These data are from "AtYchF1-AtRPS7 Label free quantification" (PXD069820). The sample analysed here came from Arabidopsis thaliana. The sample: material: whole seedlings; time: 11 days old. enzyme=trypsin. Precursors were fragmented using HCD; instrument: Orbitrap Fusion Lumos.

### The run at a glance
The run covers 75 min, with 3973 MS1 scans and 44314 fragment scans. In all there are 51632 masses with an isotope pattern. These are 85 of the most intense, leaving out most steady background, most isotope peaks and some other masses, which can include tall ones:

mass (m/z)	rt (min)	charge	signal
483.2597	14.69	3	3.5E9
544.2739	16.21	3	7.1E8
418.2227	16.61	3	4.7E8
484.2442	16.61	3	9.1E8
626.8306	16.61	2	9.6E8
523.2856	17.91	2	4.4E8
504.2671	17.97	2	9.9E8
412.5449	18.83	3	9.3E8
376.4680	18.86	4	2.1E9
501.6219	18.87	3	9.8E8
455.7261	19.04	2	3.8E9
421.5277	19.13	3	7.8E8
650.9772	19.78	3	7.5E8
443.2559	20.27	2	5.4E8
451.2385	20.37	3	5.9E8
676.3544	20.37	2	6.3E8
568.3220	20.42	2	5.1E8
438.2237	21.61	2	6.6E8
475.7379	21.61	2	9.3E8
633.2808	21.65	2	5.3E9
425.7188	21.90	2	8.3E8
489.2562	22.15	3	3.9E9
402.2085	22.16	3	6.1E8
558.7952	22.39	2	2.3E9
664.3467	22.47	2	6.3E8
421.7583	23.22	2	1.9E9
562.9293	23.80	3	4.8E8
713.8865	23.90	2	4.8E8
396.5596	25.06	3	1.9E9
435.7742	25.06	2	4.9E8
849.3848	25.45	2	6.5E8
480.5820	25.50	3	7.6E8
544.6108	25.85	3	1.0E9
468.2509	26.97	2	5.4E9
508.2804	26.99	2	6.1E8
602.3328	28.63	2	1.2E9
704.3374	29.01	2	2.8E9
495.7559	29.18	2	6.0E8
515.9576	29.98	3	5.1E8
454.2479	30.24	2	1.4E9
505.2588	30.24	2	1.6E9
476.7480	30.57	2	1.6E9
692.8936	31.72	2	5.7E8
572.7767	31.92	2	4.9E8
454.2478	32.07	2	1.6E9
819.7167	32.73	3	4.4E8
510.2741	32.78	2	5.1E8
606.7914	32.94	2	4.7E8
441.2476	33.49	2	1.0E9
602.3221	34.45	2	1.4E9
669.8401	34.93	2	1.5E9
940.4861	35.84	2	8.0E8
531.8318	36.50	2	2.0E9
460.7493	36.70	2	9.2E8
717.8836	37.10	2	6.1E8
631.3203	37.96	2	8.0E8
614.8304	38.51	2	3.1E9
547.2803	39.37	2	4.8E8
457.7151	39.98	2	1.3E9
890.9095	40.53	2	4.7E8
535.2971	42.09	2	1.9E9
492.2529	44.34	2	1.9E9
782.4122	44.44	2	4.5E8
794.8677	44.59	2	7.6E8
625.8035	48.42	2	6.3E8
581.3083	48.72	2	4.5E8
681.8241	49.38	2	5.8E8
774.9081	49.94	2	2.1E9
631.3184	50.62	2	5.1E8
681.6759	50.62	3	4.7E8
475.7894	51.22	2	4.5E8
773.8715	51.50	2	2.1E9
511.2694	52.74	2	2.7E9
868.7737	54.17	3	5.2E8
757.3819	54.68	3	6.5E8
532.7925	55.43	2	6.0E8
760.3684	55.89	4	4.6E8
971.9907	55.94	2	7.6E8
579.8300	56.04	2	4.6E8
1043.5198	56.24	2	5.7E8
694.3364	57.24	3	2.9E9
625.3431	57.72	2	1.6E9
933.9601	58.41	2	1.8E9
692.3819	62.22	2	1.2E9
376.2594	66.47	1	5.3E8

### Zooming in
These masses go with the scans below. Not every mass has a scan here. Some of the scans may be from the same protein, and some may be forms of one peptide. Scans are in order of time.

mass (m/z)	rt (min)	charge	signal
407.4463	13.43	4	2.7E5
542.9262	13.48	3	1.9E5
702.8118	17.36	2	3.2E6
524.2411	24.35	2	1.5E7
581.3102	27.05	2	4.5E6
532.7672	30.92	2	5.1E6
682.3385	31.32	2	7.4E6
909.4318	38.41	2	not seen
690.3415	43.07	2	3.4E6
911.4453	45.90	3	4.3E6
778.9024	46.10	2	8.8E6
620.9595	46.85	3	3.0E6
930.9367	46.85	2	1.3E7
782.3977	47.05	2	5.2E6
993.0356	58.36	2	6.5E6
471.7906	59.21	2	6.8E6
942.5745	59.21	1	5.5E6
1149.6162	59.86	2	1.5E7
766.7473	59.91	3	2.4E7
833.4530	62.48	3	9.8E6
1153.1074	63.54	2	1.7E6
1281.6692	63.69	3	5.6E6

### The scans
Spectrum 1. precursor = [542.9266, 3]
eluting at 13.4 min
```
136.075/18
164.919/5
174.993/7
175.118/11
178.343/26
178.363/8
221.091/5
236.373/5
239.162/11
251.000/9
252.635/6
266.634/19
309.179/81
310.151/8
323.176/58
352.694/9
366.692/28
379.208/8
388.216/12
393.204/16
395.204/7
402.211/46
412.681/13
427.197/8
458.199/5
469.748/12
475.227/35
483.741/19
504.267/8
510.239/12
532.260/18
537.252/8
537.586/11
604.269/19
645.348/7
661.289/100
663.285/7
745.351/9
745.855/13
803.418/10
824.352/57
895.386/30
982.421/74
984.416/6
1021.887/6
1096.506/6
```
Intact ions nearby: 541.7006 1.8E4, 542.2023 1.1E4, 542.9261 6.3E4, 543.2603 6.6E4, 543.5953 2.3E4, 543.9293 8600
Call: HKEHISAYGEGNER
Est. probability: 0.99
Could also be: nothing close
Ions assigned:
136.075	immonium Y
175.118	y1
221.091	int. YG
266.634	b4++
323.176	b5++
366.692	b6++
393.204	b7-H2O++
395.204	b3
402.211	b7++
412.681	y7++
458.199	y4-NH3
475.227	y4
483.741	b8++
504.267	a4
532.260	b4
537.252	precursor-NH3+++
537.586	precursor-NH3+++ 13C
604.269	y5
645.348	b5
661.289	y6
745.351	y13++
745.855	y13++ 13C
803.418	b7
824.352	y7
895.386	y8
982.421	y9

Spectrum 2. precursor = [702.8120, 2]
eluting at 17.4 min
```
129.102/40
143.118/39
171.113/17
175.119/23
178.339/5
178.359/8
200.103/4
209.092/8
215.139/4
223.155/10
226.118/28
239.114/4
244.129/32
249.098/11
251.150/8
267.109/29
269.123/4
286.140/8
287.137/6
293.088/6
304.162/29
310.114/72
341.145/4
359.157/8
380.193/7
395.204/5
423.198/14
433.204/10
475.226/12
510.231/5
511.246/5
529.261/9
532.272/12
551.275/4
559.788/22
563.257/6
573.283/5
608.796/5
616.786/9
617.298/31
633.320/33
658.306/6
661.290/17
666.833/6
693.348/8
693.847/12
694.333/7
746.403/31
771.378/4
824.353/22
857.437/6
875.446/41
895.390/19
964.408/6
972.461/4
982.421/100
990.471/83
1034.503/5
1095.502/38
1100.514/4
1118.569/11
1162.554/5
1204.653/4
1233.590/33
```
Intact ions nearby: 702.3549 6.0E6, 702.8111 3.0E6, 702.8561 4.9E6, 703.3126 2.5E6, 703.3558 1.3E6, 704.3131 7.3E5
Against scan 1, this peptide measures about 222.15 Da lighter. Recurring here: scan 1's y1, y4, y6, y7, y8 and y9. Moved by the same mass: scan 1's b4 to 310.114 (b2 here), b5 to 423.198 (b3 here).
Call: [+43.0058]-EHISAYGEGNER
Est. probability: 0.85
Could also be: nothing close
Ions assigned:
175.119	y1
287.137	y2-NH3
304.162	y2
310.114	b2
395.204	a3
423.198	b3
475.226	y4
510.231	b4
563.257	b5-H2O
616.786	y11++
661.290	y6
824.353	y7
895.390	y8
964.408	y9-H2O
982.421	y9
1095.502	y10

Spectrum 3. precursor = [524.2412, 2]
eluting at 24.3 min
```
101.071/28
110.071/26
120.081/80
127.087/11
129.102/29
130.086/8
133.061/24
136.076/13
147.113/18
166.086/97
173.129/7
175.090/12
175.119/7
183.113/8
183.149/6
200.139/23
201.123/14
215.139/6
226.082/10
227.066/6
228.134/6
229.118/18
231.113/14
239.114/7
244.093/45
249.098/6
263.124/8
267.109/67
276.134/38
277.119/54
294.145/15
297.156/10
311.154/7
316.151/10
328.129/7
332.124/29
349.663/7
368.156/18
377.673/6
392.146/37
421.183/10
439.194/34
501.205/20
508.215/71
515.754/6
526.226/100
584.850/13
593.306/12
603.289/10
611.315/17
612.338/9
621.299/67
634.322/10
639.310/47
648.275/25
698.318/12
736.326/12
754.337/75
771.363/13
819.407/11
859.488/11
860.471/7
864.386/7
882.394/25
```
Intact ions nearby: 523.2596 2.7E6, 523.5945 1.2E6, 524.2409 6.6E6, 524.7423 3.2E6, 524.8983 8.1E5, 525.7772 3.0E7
Call: HETASIDQF
Est. probability: 0.99
Could also be: nothing close
Ions assigned:
101.071	immonium Q
110.071	immonium H
120.081	immonium F
166.086	y1
173.129	int. SI-CO
183.113	int. SI-H2O
201.123	int. SI
229.118	int. ID
239.114	a2
244.093	int. DQ
249.098	b2-H2O
267.109	b2
276.134	y2-H2O
277.119	y2-NH3
294.145	y2
311.154	b6-H2O++
316.151	int. SID
368.156	b3
377.673	b7++
392.146	y3-NH3
421.183	b4-H2O
439.194	b4
508.215	b5-H2O
526.226	b5
611.315	a6
621.299	b6-H2O
639.310	b6
736.326	b7-H2O
754.337	b7
864.386	b8-H2O
882.394	b8

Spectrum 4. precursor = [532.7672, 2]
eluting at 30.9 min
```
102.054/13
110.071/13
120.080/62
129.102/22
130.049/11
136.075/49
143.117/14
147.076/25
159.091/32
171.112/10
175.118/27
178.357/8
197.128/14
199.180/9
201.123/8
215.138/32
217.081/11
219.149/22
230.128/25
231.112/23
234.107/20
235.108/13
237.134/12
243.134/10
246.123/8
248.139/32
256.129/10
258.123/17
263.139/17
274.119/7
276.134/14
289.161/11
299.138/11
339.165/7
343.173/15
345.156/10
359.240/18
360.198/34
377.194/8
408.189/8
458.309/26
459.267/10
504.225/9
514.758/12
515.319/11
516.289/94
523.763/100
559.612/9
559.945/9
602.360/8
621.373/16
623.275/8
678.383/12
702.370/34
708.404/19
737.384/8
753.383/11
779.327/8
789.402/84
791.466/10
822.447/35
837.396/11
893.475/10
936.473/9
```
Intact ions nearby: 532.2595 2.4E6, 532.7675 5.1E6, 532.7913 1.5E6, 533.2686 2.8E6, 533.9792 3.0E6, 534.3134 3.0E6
Call: QFSWGVANR
Est. probability: 0.99
Could also be: nothing close
Ions assigned:
120.080	immonium F
143.117	int. VA-CO
159.091	immonium W
171.112	int. VA
175.118	y1
235.108	int. FS
246.123	int. SW-CO
248.139	a2
258.123	b2-H2O
274.119	int. SW
276.134	b2
289.161	y2
343.173	y3-NH3
345.156	b3-H2O
360.198	y3
459.267	y4
516.289	y5
523.763	precursor-H2O++
702.370	y6
789.402	y7
936.473	y8

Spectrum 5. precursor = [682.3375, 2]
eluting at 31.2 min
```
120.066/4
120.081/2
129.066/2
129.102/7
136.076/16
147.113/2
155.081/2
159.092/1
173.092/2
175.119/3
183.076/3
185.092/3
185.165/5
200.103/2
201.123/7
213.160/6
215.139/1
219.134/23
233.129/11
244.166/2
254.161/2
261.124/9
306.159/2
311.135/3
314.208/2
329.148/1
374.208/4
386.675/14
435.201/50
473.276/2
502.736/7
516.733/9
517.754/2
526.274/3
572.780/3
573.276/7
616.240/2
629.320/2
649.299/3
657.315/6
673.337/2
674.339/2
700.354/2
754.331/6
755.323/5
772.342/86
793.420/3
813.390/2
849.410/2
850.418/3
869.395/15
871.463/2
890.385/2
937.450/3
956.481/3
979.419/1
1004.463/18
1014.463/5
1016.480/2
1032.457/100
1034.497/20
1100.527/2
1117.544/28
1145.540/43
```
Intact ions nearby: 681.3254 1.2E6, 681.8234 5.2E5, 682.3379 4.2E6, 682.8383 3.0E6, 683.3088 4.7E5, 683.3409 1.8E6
Call: RPASNMDPYIVT
Est. probability: 0.99
Could also be: nothing close
Ions assigned:
120.066	y1
136.076	immonium Y
185.165	int. IV-CO
201.123	y2-H2O
213.160	int. IV
219.134	y2
233.129	int. PY-CO
254.161	b2
261.124	int. PY
314.208	y3-H2O
374.208	int. PYI
386.675	b7++
435.201	b8++
473.276	int. PYIV
516.733	b9++
526.274	b5
573.276	b10++
616.240	int. PASNMD
629.320	a6
657.315	b6
673.337	precursor-H2O++
754.331	b7-H2O
772.342	b7
869.395	b8
1004.463	a9
1032.457	b9
1117.544	a10
1145.540	b10

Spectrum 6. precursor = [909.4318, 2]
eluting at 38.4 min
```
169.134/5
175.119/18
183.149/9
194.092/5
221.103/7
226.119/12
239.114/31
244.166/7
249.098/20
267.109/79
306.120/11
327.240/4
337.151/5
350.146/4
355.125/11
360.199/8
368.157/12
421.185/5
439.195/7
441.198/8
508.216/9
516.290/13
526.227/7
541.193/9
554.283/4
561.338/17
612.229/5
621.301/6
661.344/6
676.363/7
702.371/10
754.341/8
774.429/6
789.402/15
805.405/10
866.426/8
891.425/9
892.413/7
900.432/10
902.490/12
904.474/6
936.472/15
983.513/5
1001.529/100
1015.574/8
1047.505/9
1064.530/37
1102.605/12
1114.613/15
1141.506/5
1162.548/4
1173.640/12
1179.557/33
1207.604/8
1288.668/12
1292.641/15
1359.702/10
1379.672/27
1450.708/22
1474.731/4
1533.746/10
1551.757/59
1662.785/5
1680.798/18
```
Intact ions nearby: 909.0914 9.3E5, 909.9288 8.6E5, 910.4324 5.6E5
Compared with scan 4, the neutral mass is about 753.33 Da heavier. The peaks in common include scan 4's y1, y3, y5, y6, y7 and y8.
Call: HETASIDQFSWGVANR
Est. probability: 0.99
Could also be: nothing close
Ions assigned:
175.119	y1
239.114	a2
249.098	b2-H2O
267.109	b2
350.146	b3-H2O
360.199	y3
368.157	b3
421.185	b4-H2O
439.195	b4
508.216	b5-H2O
516.290	y5
526.227	b5
621.301	b6-H2O
702.371	y6
754.341	b7
789.402	y7
900.432	precursor-H2O++
936.472	y8
1047.505	y9-NH3
1064.530	y9
1179.557	y10
1292.641	y11
1379.672	y12
1450.708	y13
1533.746	y14-H2O
1551.757	y14
1662.785	y15-H2O
1680.798	y15

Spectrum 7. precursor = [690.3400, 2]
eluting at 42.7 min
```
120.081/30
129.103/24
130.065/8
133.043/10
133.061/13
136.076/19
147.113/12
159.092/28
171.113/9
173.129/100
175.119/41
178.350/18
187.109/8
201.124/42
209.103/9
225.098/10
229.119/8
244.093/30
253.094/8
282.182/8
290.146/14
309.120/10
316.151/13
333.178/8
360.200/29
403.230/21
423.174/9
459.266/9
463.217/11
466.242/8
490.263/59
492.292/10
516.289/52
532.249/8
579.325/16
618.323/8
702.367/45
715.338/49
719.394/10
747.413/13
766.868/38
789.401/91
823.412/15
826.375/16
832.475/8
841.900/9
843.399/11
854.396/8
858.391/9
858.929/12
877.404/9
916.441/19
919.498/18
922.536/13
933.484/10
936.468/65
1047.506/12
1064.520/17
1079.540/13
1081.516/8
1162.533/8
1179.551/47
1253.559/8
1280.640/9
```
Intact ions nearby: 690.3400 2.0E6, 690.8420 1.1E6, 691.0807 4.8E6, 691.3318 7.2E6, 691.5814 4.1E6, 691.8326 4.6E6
Compared with scan 4, this peptide measures about 315.15 Da heavier. Shared peaks include that scan's y1, y3, y4, y5, y6, y7 and y8.
Call: SIDQFSWGVANR
Est. probability: 0.99
Could also be: nothing close
Ions assigned:
120.081	immonium F
159.092	immonium W
171.113	int. VA
173.129	a2
175.119	y1
201.124	b2
229.119	int. ID
244.093	int. DQ
316.151	b3
360.200	y3
459.266	y4
516.289	y5
702.367	y6
789.401	y7
936.468	y8
1047.506	y9-NH3
1064.520	y9
1162.533	y10-NH3
1179.551	y10

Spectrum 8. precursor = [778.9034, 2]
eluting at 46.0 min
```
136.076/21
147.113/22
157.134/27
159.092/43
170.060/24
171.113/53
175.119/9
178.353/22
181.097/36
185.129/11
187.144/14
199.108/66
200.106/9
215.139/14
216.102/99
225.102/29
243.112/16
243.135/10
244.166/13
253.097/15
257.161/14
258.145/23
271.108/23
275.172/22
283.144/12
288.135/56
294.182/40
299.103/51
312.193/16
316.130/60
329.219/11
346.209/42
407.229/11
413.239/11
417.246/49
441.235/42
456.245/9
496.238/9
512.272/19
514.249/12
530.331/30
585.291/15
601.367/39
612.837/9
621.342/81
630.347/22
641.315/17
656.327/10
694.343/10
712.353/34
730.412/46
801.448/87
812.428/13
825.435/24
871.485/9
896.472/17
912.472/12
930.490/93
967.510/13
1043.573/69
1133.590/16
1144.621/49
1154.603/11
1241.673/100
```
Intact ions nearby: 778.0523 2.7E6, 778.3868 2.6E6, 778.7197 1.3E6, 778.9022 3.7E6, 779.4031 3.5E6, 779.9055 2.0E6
Call: WEPTLEAEALAAQK
Est. probability: 0.99
Could also be: nothing close
Ions assigned:
147.113	y1
157.134	int. AL-CO
159.092	immonium W
171.113	int. PT-CO
181.097	int. PT-H2O
185.129	int. AL
187.144	int. TL-CO
199.108	int. PT
215.139	int. TL
243.135	int. LE
257.161	y2-H2O
258.145	y2-NH3
275.172	y2
288.135	a2
294.182	int. PTL-H2O
312.193	int. PTL
316.130	b2
346.209	y3
417.246	y4
441.235	int. EPTL
512.272	int. PTLEA
530.331	y5
601.367	y6
621.342	y12++
641.315	int. PTLEAE
730.412	y7
801.448	y8
912.472	y9-H2O
930.490	y9
1043.573	y10
1144.621	y11
1241.673	y12

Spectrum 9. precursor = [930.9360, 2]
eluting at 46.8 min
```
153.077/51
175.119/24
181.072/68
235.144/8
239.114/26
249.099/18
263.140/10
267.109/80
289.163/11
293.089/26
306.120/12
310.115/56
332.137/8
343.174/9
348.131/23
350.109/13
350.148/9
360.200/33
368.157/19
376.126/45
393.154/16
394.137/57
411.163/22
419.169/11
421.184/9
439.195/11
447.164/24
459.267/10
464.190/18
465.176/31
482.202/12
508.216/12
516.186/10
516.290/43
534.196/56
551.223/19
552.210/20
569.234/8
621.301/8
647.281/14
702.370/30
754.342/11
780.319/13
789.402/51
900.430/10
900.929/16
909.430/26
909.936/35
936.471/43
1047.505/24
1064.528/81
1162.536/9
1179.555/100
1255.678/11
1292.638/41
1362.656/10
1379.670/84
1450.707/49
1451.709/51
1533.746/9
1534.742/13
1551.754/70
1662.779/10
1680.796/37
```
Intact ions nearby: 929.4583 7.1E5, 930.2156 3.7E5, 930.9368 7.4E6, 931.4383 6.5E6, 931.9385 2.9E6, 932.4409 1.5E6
Compared with scan 6, the neutral mass is about 43.01 Da heavier. The peaks in common include scan 6's y8, y9, y10, y11, y12, y13, y14 and y15. Moved by the same mass: scan 6's b2 to 310.115, b3 to 411.163, b4 to 482.202, b5 to 569.234.
Call: [+43.0058]-HETASIDQFSWGVANR
Est. probability: 0.90
Could also be: nothing close
Ions assigned:
153.077	a1
175.119	y1
181.072	b1
289.163	y2
310.115	b2
343.174	y3-NH3
360.200	y3
393.154	b3-H2O
411.163	b3
459.267	y4
464.190	b4-H2O
482.202	b4
516.290	y5
551.223	b5-H2O
569.234	b5
702.370	y6
789.402	y7
936.471	y8
1047.505	y9-NH3
1064.528	y9
1162.536	y10-NH3
1179.555	y10
1292.638	y11
1362.656	y12-NH3
1379.670	y12
1450.707	y13
1451.709	y13 13C
1533.746	y14-H2O
1534.742	y14-NH3
1551.754	y14
1662.779	y15-H2O
1680.796	y15

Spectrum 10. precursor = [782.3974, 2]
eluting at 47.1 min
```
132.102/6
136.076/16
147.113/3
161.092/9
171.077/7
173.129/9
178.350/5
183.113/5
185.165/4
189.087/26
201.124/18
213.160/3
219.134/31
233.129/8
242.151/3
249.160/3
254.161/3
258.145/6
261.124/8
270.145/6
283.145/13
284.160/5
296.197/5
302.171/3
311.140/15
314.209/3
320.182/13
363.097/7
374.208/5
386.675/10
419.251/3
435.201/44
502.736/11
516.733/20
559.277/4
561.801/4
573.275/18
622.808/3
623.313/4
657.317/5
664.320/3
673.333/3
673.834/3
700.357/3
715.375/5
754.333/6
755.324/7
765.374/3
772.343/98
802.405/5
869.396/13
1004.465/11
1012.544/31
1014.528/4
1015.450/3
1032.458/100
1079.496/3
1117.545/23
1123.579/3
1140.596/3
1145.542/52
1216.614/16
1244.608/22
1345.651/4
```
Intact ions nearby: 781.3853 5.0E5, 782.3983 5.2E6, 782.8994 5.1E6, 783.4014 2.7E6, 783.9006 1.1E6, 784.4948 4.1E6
Against scan 5, the neutral mass is about 200.12 Da heavier. The peaks in common include that scan's b7, b7++, b8, b8++, b9, b9++, b10 and b10++. Shifted by that mass: that scan's y1 to 320.182 (y3 here), y2 to 419.251 (y4 here).
Call: RPASNMDPYIVTSL
Est. probability: 0.99
Could also be: nothing close
Ions assigned:
132.102	y1
136.076	immonium Y
161.092	int. TS-CO
171.077	int. TS-H2O
185.165	int. IV-CO
189.087	int. TS
201.124	y2-H2O
213.160	int. IV
219.134	y2
233.129	int. PY-CO
254.161	b2
261.124	int. PY
296.197	int. IVT-H2O
302.171	y3-H2O
314.209	int. IVT
320.182	y3
374.208	int. PYI
386.675	b7++
419.251	y4
435.201	b8++
516.733	b9++
573.275	b10++
622.808	b11++
623.313	b11++ 13C
657.317	b6
673.333	b12++
673.834	b12++ 13C
754.333	b7-H2O
772.343	b7
869.396	b8
1004.465	a9
1032.458	b9
1117.545	a10
1145.542	b10
1216.614	a11
1244.608	b11
1345.651	b12

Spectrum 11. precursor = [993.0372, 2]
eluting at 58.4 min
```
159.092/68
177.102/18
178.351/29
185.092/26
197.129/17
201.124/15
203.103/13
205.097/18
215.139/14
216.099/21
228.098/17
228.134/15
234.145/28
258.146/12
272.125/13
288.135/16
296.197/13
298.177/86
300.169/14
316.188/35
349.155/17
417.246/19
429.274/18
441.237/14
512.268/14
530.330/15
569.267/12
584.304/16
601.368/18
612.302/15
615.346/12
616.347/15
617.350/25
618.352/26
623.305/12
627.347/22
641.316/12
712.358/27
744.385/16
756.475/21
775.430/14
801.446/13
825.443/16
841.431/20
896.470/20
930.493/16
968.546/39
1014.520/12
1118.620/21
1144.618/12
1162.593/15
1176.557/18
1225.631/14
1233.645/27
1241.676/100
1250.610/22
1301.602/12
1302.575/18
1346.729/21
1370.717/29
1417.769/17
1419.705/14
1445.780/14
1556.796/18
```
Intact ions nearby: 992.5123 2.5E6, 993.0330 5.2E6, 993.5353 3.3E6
Relative to scan 8, this peptide measures about 428.27 Da heavier. Shared peaks include scan 8's y4, y5, y6, y8, y9, y11 and y12. Moved by the same mass: scan 8's b2 to 744.385 (b6 here).
Call: TTLLWEPTLEAEALAAQK
Est. probability: 0.99
Could also be: nothing close
Ions assigned:
159.092	immonium W
185.092	b2-H2O
197.129	int. TL-H2O
203.103	b2
215.139	int. TL
258.146	y2-NH3
272.125	int. AEA
298.177	b3-H2O
300.169	int. LW
316.188	b3
417.246	y4
429.274	b4
441.237	int. EPTL
512.268	int. PTLEA
530.330	y5
601.368	y6
615.346	b5
641.316	int. PTLEAE
744.385	b6
801.446	y8
930.493	y9
1144.618	y11
1241.676	y12
1370.717	y13
1556.796	y14

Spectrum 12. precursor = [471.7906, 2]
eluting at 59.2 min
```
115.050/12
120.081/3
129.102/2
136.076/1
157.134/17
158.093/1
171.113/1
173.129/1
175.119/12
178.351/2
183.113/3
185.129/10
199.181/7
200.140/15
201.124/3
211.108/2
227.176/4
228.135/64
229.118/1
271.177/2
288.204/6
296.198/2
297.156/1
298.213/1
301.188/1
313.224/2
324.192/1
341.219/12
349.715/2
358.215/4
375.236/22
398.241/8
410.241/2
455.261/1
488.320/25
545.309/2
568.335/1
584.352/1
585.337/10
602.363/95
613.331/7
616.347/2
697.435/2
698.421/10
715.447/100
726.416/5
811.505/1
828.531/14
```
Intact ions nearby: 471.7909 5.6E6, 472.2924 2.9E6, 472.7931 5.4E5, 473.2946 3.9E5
Call: [+43.0058]-AILNLSLR
Est. probability: 0.85
Could also be: nothing close
Ions assigned:
115.050	b1
158.093	y1-NH3
173.129	int. LS-CO
175.119	y1
183.113	int. LS-H2O
199.181	int. IL-CO
200.140	a2
201.124	int. LS
227.176	int. IL
228.135	b2
271.177	y2-NH3
288.204	y2
313.224	a3
341.219	b3
349.715	y6-NH3++
375.236	y3
455.261	b4
488.320	y4
584.352	y5-H2O
585.337	y5-NH3
602.363	y5
697.435	y6-H2O
698.421	y6-NH3
715.447	y6
811.505	y7-NH3
828.531	y7

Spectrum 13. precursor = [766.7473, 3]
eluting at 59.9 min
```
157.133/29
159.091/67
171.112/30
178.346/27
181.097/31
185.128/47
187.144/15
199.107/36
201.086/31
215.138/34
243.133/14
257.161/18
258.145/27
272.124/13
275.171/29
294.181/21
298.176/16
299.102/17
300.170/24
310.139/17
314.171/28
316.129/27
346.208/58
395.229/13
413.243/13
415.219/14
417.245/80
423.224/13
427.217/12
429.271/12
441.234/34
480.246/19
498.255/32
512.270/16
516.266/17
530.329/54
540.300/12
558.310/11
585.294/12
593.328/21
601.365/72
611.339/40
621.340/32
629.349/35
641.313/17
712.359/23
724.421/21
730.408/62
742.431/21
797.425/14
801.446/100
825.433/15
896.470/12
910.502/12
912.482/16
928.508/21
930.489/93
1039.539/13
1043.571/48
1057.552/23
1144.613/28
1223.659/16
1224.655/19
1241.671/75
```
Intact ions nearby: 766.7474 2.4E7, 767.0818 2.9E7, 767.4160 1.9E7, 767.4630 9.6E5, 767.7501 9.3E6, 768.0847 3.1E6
Relative to scan 11, the neutral mass is about 313.16 Da heavier. Recurring here: scan 11's y4, y5, y6, y8, y9, y11 and y12. Moved by the same mass: scan 11's b2 to 516.266 (b5 here), b3 to 629.349 (b6 here), b4 to 742.431 (b7 here), b5 to 928.508 (b8 here), b6 to 1057.552 (b9 here).
Call: LAETTLLWEPTLEAEALAAQK
Est. probability: 0.99
Could also be: nothing close
Ions assigned:
157.133	a2
159.091	immonium W
171.112	int. PT-CO
181.097	int. PT-H2O
185.128	b2
187.144	int. TL-CO
199.107	int. PT
201.086	int. AE
215.138	int. TL
243.133	int. LE
257.161	y2-H2O
258.145	y2-NH3
272.124	int. AEA
275.171	y2
300.170	int. LW
314.171	b3
316.129	int. WE
346.208	y3
415.219	b4
417.245	y4
429.271	int. TTLL
441.234	int. EPTL
498.255	b5-H2O
512.270	int. PTLEA
516.266	b5
530.329	y5
601.365	y6
611.339	b6-H2O
621.340	y12++
629.349	b6
641.313	int. PTLEAE
724.421	b7-H2O
730.408	y7
742.431	b7
801.446	y8
910.502	b8-H2O
912.482	y9-H2O
928.508	b8
930.489	y9
1039.539	b9-H2O
1043.571	y10
1057.552	b9
1144.613	y11
1223.659	y12-H2O
1224.655	y12-NH3
1241.671	y12

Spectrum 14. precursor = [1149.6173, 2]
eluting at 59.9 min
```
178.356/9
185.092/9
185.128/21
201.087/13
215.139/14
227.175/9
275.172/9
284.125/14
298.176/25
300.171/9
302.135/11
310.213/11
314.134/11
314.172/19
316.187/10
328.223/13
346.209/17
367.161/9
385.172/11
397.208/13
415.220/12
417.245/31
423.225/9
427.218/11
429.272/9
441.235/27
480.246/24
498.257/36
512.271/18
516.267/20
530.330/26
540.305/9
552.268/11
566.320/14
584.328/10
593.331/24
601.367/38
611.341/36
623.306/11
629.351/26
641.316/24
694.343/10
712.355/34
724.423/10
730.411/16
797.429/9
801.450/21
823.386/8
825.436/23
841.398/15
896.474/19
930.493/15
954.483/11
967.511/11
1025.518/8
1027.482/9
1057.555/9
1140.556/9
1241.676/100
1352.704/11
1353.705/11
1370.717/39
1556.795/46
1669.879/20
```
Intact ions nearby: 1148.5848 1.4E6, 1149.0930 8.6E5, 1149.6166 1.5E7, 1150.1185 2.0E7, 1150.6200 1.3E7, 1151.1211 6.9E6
Same neutral mass as scan 13, in a different charge state and at about the same time. Recurring here: that scan's y3, y4, y5, y6, y7, y8, y9 and y12.
Call: LAETTLLWEPTLEAEALAAQK
Est. probability: 0.99
Could also be: nothing close
Ions assigned:
185.128	b2
201.087	int. AE
215.139	int. TL
227.175	int. LL
275.172	y2
284.125	int. AET-H2O
298.176	int. TTL-H2O
300.171	int. LW
302.135	int. AET
310.213	int. TLL-H2O
314.172	b3
316.187	int. TTL
328.223	int. TLL
346.209	y3
397.208	b4-H2O
415.220	b4
417.245	y4
429.272	int. TTLL
441.235	int. EPTL
498.257	b5-H2O
512.271	int. PTLEA
516.267	b5
530.330	y5
601.367	y6
611.341	b6-H2O
629.351	b6
641.316	int. PTLEAE
724.423	b7-H2O
730.411	y7
801.450	y8
930.493	y9
1057.555	b9
1241.676	y12
1352.704	y13-H2O
1353.705	y13-H2O 13C
1370.717	y13
1556.795	y14
1669.879	y15

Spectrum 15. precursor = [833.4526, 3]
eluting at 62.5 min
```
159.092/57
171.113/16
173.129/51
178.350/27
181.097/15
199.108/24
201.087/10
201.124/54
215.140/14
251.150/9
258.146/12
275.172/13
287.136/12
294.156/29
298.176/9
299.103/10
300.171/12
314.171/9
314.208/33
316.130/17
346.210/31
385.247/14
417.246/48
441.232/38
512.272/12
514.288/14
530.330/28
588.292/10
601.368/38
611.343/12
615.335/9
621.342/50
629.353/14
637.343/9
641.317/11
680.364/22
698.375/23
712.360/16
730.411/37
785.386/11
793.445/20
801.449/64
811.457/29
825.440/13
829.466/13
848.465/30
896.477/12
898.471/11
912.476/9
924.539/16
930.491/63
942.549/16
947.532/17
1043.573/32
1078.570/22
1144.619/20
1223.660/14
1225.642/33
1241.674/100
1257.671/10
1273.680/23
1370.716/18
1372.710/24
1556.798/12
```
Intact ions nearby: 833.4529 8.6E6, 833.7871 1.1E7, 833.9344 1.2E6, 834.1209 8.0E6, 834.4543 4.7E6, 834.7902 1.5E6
Against scan 13, the neutral mass is about 200.12 Da heavier. The peaks in common include scan 13's y6, y7, y8, y9, y10, y11, y12 and y12++. Shifted by that mass: scan 13's b2 to 385.247 (b4 here), b3 to 514.288 (b5 here), b4 to 615.335 (b6 here), b6 to 829.466 (b8 here), b7 to 942.549 (b9 here).
Call: SLLAETTLLWEPTLEAEALAAQK
Est. probability: 0.99
Could also be: nothing close
Ions assigned:
159.092	immonium W
171.113	int. PT-CO
173.129	a2
181.097	int. PT-H2O
199.108	int. PT
201.087	int. AE
201.124	b2
215.140	int. TL
258.146	y2-NH3
275.172	y2
300.171	int. LW
314.171	int. LAE
314.208	b3
316.130	int. WE
346.210	y3
385.247	b4
417.246	y4
441.232	int. EPTL
512.272	int. PTLEA
514.288	b5
530.330	y5
601.368	y6
615.335	b6
621.342	y12++
641.317	int. PTLEAE
698.375	b7-H2O
730.411	y7
801.449	y8
811.457	b8-H2O
829.466	b8
912.476	y9-H2O
924.539	b9-H2O
930.491	y9
942.549	b9
1043.573	y10
1144.619	y11
1223.660	y12-H2O
1241.674	y12
1257.671	b11
1370.716	y13
1556.798	y14

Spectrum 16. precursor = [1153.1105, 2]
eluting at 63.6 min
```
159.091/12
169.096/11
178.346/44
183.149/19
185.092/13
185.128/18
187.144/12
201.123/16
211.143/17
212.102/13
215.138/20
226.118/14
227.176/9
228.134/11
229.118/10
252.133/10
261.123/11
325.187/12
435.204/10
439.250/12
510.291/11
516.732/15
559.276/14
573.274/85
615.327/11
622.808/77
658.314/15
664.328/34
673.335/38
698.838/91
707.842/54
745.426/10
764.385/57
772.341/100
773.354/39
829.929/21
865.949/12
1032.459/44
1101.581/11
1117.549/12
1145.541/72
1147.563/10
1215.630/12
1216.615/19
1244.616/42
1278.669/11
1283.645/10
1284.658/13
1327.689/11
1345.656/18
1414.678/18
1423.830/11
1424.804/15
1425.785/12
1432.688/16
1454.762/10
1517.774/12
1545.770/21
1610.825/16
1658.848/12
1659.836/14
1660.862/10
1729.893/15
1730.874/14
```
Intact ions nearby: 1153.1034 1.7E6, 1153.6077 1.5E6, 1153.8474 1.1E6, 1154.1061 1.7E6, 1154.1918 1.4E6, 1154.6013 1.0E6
Compared with scan 10, this peptide measures about 741.43 Da heavier. The peaks in common include scan 10's b7, b9, b10, b10++, b11, b11++, b12 and b12++.
Call: RPASNMDPYIVTSLLAETTLL
Est. probability: 0.90
Could also be: nothing close
Ions assigned:
169.096	int. PA
185.128	int. LA
187.144	int. TL-CO
201.123	int. VT
215.138	int. TL
227.176	y2-H2O
261.123	int. PY
573.274	b10++
622.808	b11++
664.328	b12-H2O++
673.335	b12++
707.842	b13-H2O++
764.385	b14-H2O++
772.341	b7
829.929	b15++
1032.459	b9
1117.549	a10
1145.541	b10
1216.615	a11
1244.616	b11
1345.656	b12
1414.678	b13-H2O
1432.688	b13
1517.774	a14
1545.770	b14
1658.848	b15
1729.893	b16

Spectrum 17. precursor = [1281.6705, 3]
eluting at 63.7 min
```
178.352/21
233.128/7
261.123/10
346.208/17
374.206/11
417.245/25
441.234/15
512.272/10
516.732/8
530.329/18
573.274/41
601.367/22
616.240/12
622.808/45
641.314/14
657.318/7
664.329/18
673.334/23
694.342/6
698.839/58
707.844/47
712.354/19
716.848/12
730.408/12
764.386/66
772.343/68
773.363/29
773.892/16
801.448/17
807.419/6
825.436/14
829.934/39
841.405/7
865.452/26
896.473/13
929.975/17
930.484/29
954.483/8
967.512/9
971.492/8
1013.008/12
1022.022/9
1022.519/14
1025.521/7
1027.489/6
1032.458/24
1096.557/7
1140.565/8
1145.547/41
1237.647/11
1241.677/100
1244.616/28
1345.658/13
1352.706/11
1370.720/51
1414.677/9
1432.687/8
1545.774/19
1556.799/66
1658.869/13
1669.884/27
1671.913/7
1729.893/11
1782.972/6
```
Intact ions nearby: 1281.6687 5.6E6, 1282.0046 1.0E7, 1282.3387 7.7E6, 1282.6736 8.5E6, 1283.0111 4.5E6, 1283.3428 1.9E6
Relative to scan 15, this peptide measures about 1344.65 Da heavier. The peaks in common include that scan's y5, y6, y7, y8, y9, y12, y13 and y14. Shifted by that mass: scan 15's b2 to 1545.774 (b14 here), b3 to 1658.869 (b15 here), b4 to 1729.893 (b16 here).
Call: RPASNMDPYIVTSLLAETTLLWEPTLEAEALAAQK
Est. probability: 0.99
Could also be: nothing close
Ions assigned:
233.128	int. PY-CO
261.123	int. PY
346.208	y3
374.206	int. PYI
417.245	y4
441.234	int. EPTL
512.272	int. PTLEA
516.732	b9++
530.329	y5
573.274	b10++
601.367	y6
616.240	int. PASNMD
622.808	b11++
641.314	int. PTLEAE
657.318	b6
664.329	b12-H2O++
673.334	b12++
707.844	b13-H2O++
716.848	b13++
730.408	y7
764.386	b14-H2O++
772.343	b7
801.448	y8
829.934	b15++
865.452	b16++
929.975	b17++
930.484	y9
971.492	b18-H2O++
1022.022	b19-H2O++
1022.519	b19-H2O++ 13C
1032.458	b9
1145.547	b10
1241.677	y12
1244.616	b11
1345.658	b12
1352.706	y13-H2O
1370.720	y13
1414.677	b13-H2O
1432.687	b13
1545.774	b14
1556.799	y14
1658.869	b15
1669.884	y15
1729.893	b16
1782.972	y16

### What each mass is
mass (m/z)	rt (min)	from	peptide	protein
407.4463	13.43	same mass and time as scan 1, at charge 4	HKEHISAYGEGNER	GLN2 (or a close relative)
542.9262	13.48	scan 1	HKEHISAYGEGNER	GLN2 (or a close relative)
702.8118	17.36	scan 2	[+43.0058]-EHISAYGEGNER	GLN2 (or a close relative)
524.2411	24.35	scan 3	HETASIDQF	GLN2
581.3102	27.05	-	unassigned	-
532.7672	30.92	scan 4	QFSWGVANR	GLN2
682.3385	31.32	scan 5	RPASNMDPYIVT	GLN2 (or a close relative)
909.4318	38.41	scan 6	HETASIDQFSWGVANR	GLN2
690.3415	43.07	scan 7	SIDQFSWGVANR	GLN2
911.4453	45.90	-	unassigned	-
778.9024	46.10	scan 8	WEPTLEAEALAAQK	GLN2
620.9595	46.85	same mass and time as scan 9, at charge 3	[+43.0058]-HETASIDQFSWGVANR	GLN2
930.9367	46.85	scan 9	[+43.0058]-HETASIDQFSWGVANR	GLN2
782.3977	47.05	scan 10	RPASNMDPYIVTSL	GLN2
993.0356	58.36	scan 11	TTLLWEPTLEAEALAAQK	GLN2
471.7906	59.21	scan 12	[+43.0058]-AILNLSLR	GLN2
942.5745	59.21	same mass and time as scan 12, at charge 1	[+43.0058]-AILNLSLR	GLN2
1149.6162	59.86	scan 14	LAETTLLWEPTLEAEALAAQK	GLN2
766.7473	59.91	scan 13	LAETTLLWEPTLEAEALAAQK	GLN2
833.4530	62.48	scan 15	SLLAETTLLWEPTLEAEALAAQK	GLN2
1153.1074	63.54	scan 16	RPASNMDPYIVTSLLAETTLL	GLN2
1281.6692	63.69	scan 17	RPASNMDPYIVTSLLAETTLLWEPTLEAEALAAQK	GLN2

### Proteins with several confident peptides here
- Scans 1, 2, 3, 4, 5, 6, 7, 8, 9, 10, 11, 12, 13, 14, 15, 16 and 17: 15 peptides of Glutamine synthetase, chloroplastic/mitochondrial (GLN2, Q43127). These scans cover residues 327-348, 354-369 and 391-425 of its 430 residues. 3 of the peptides could also come from a close relative.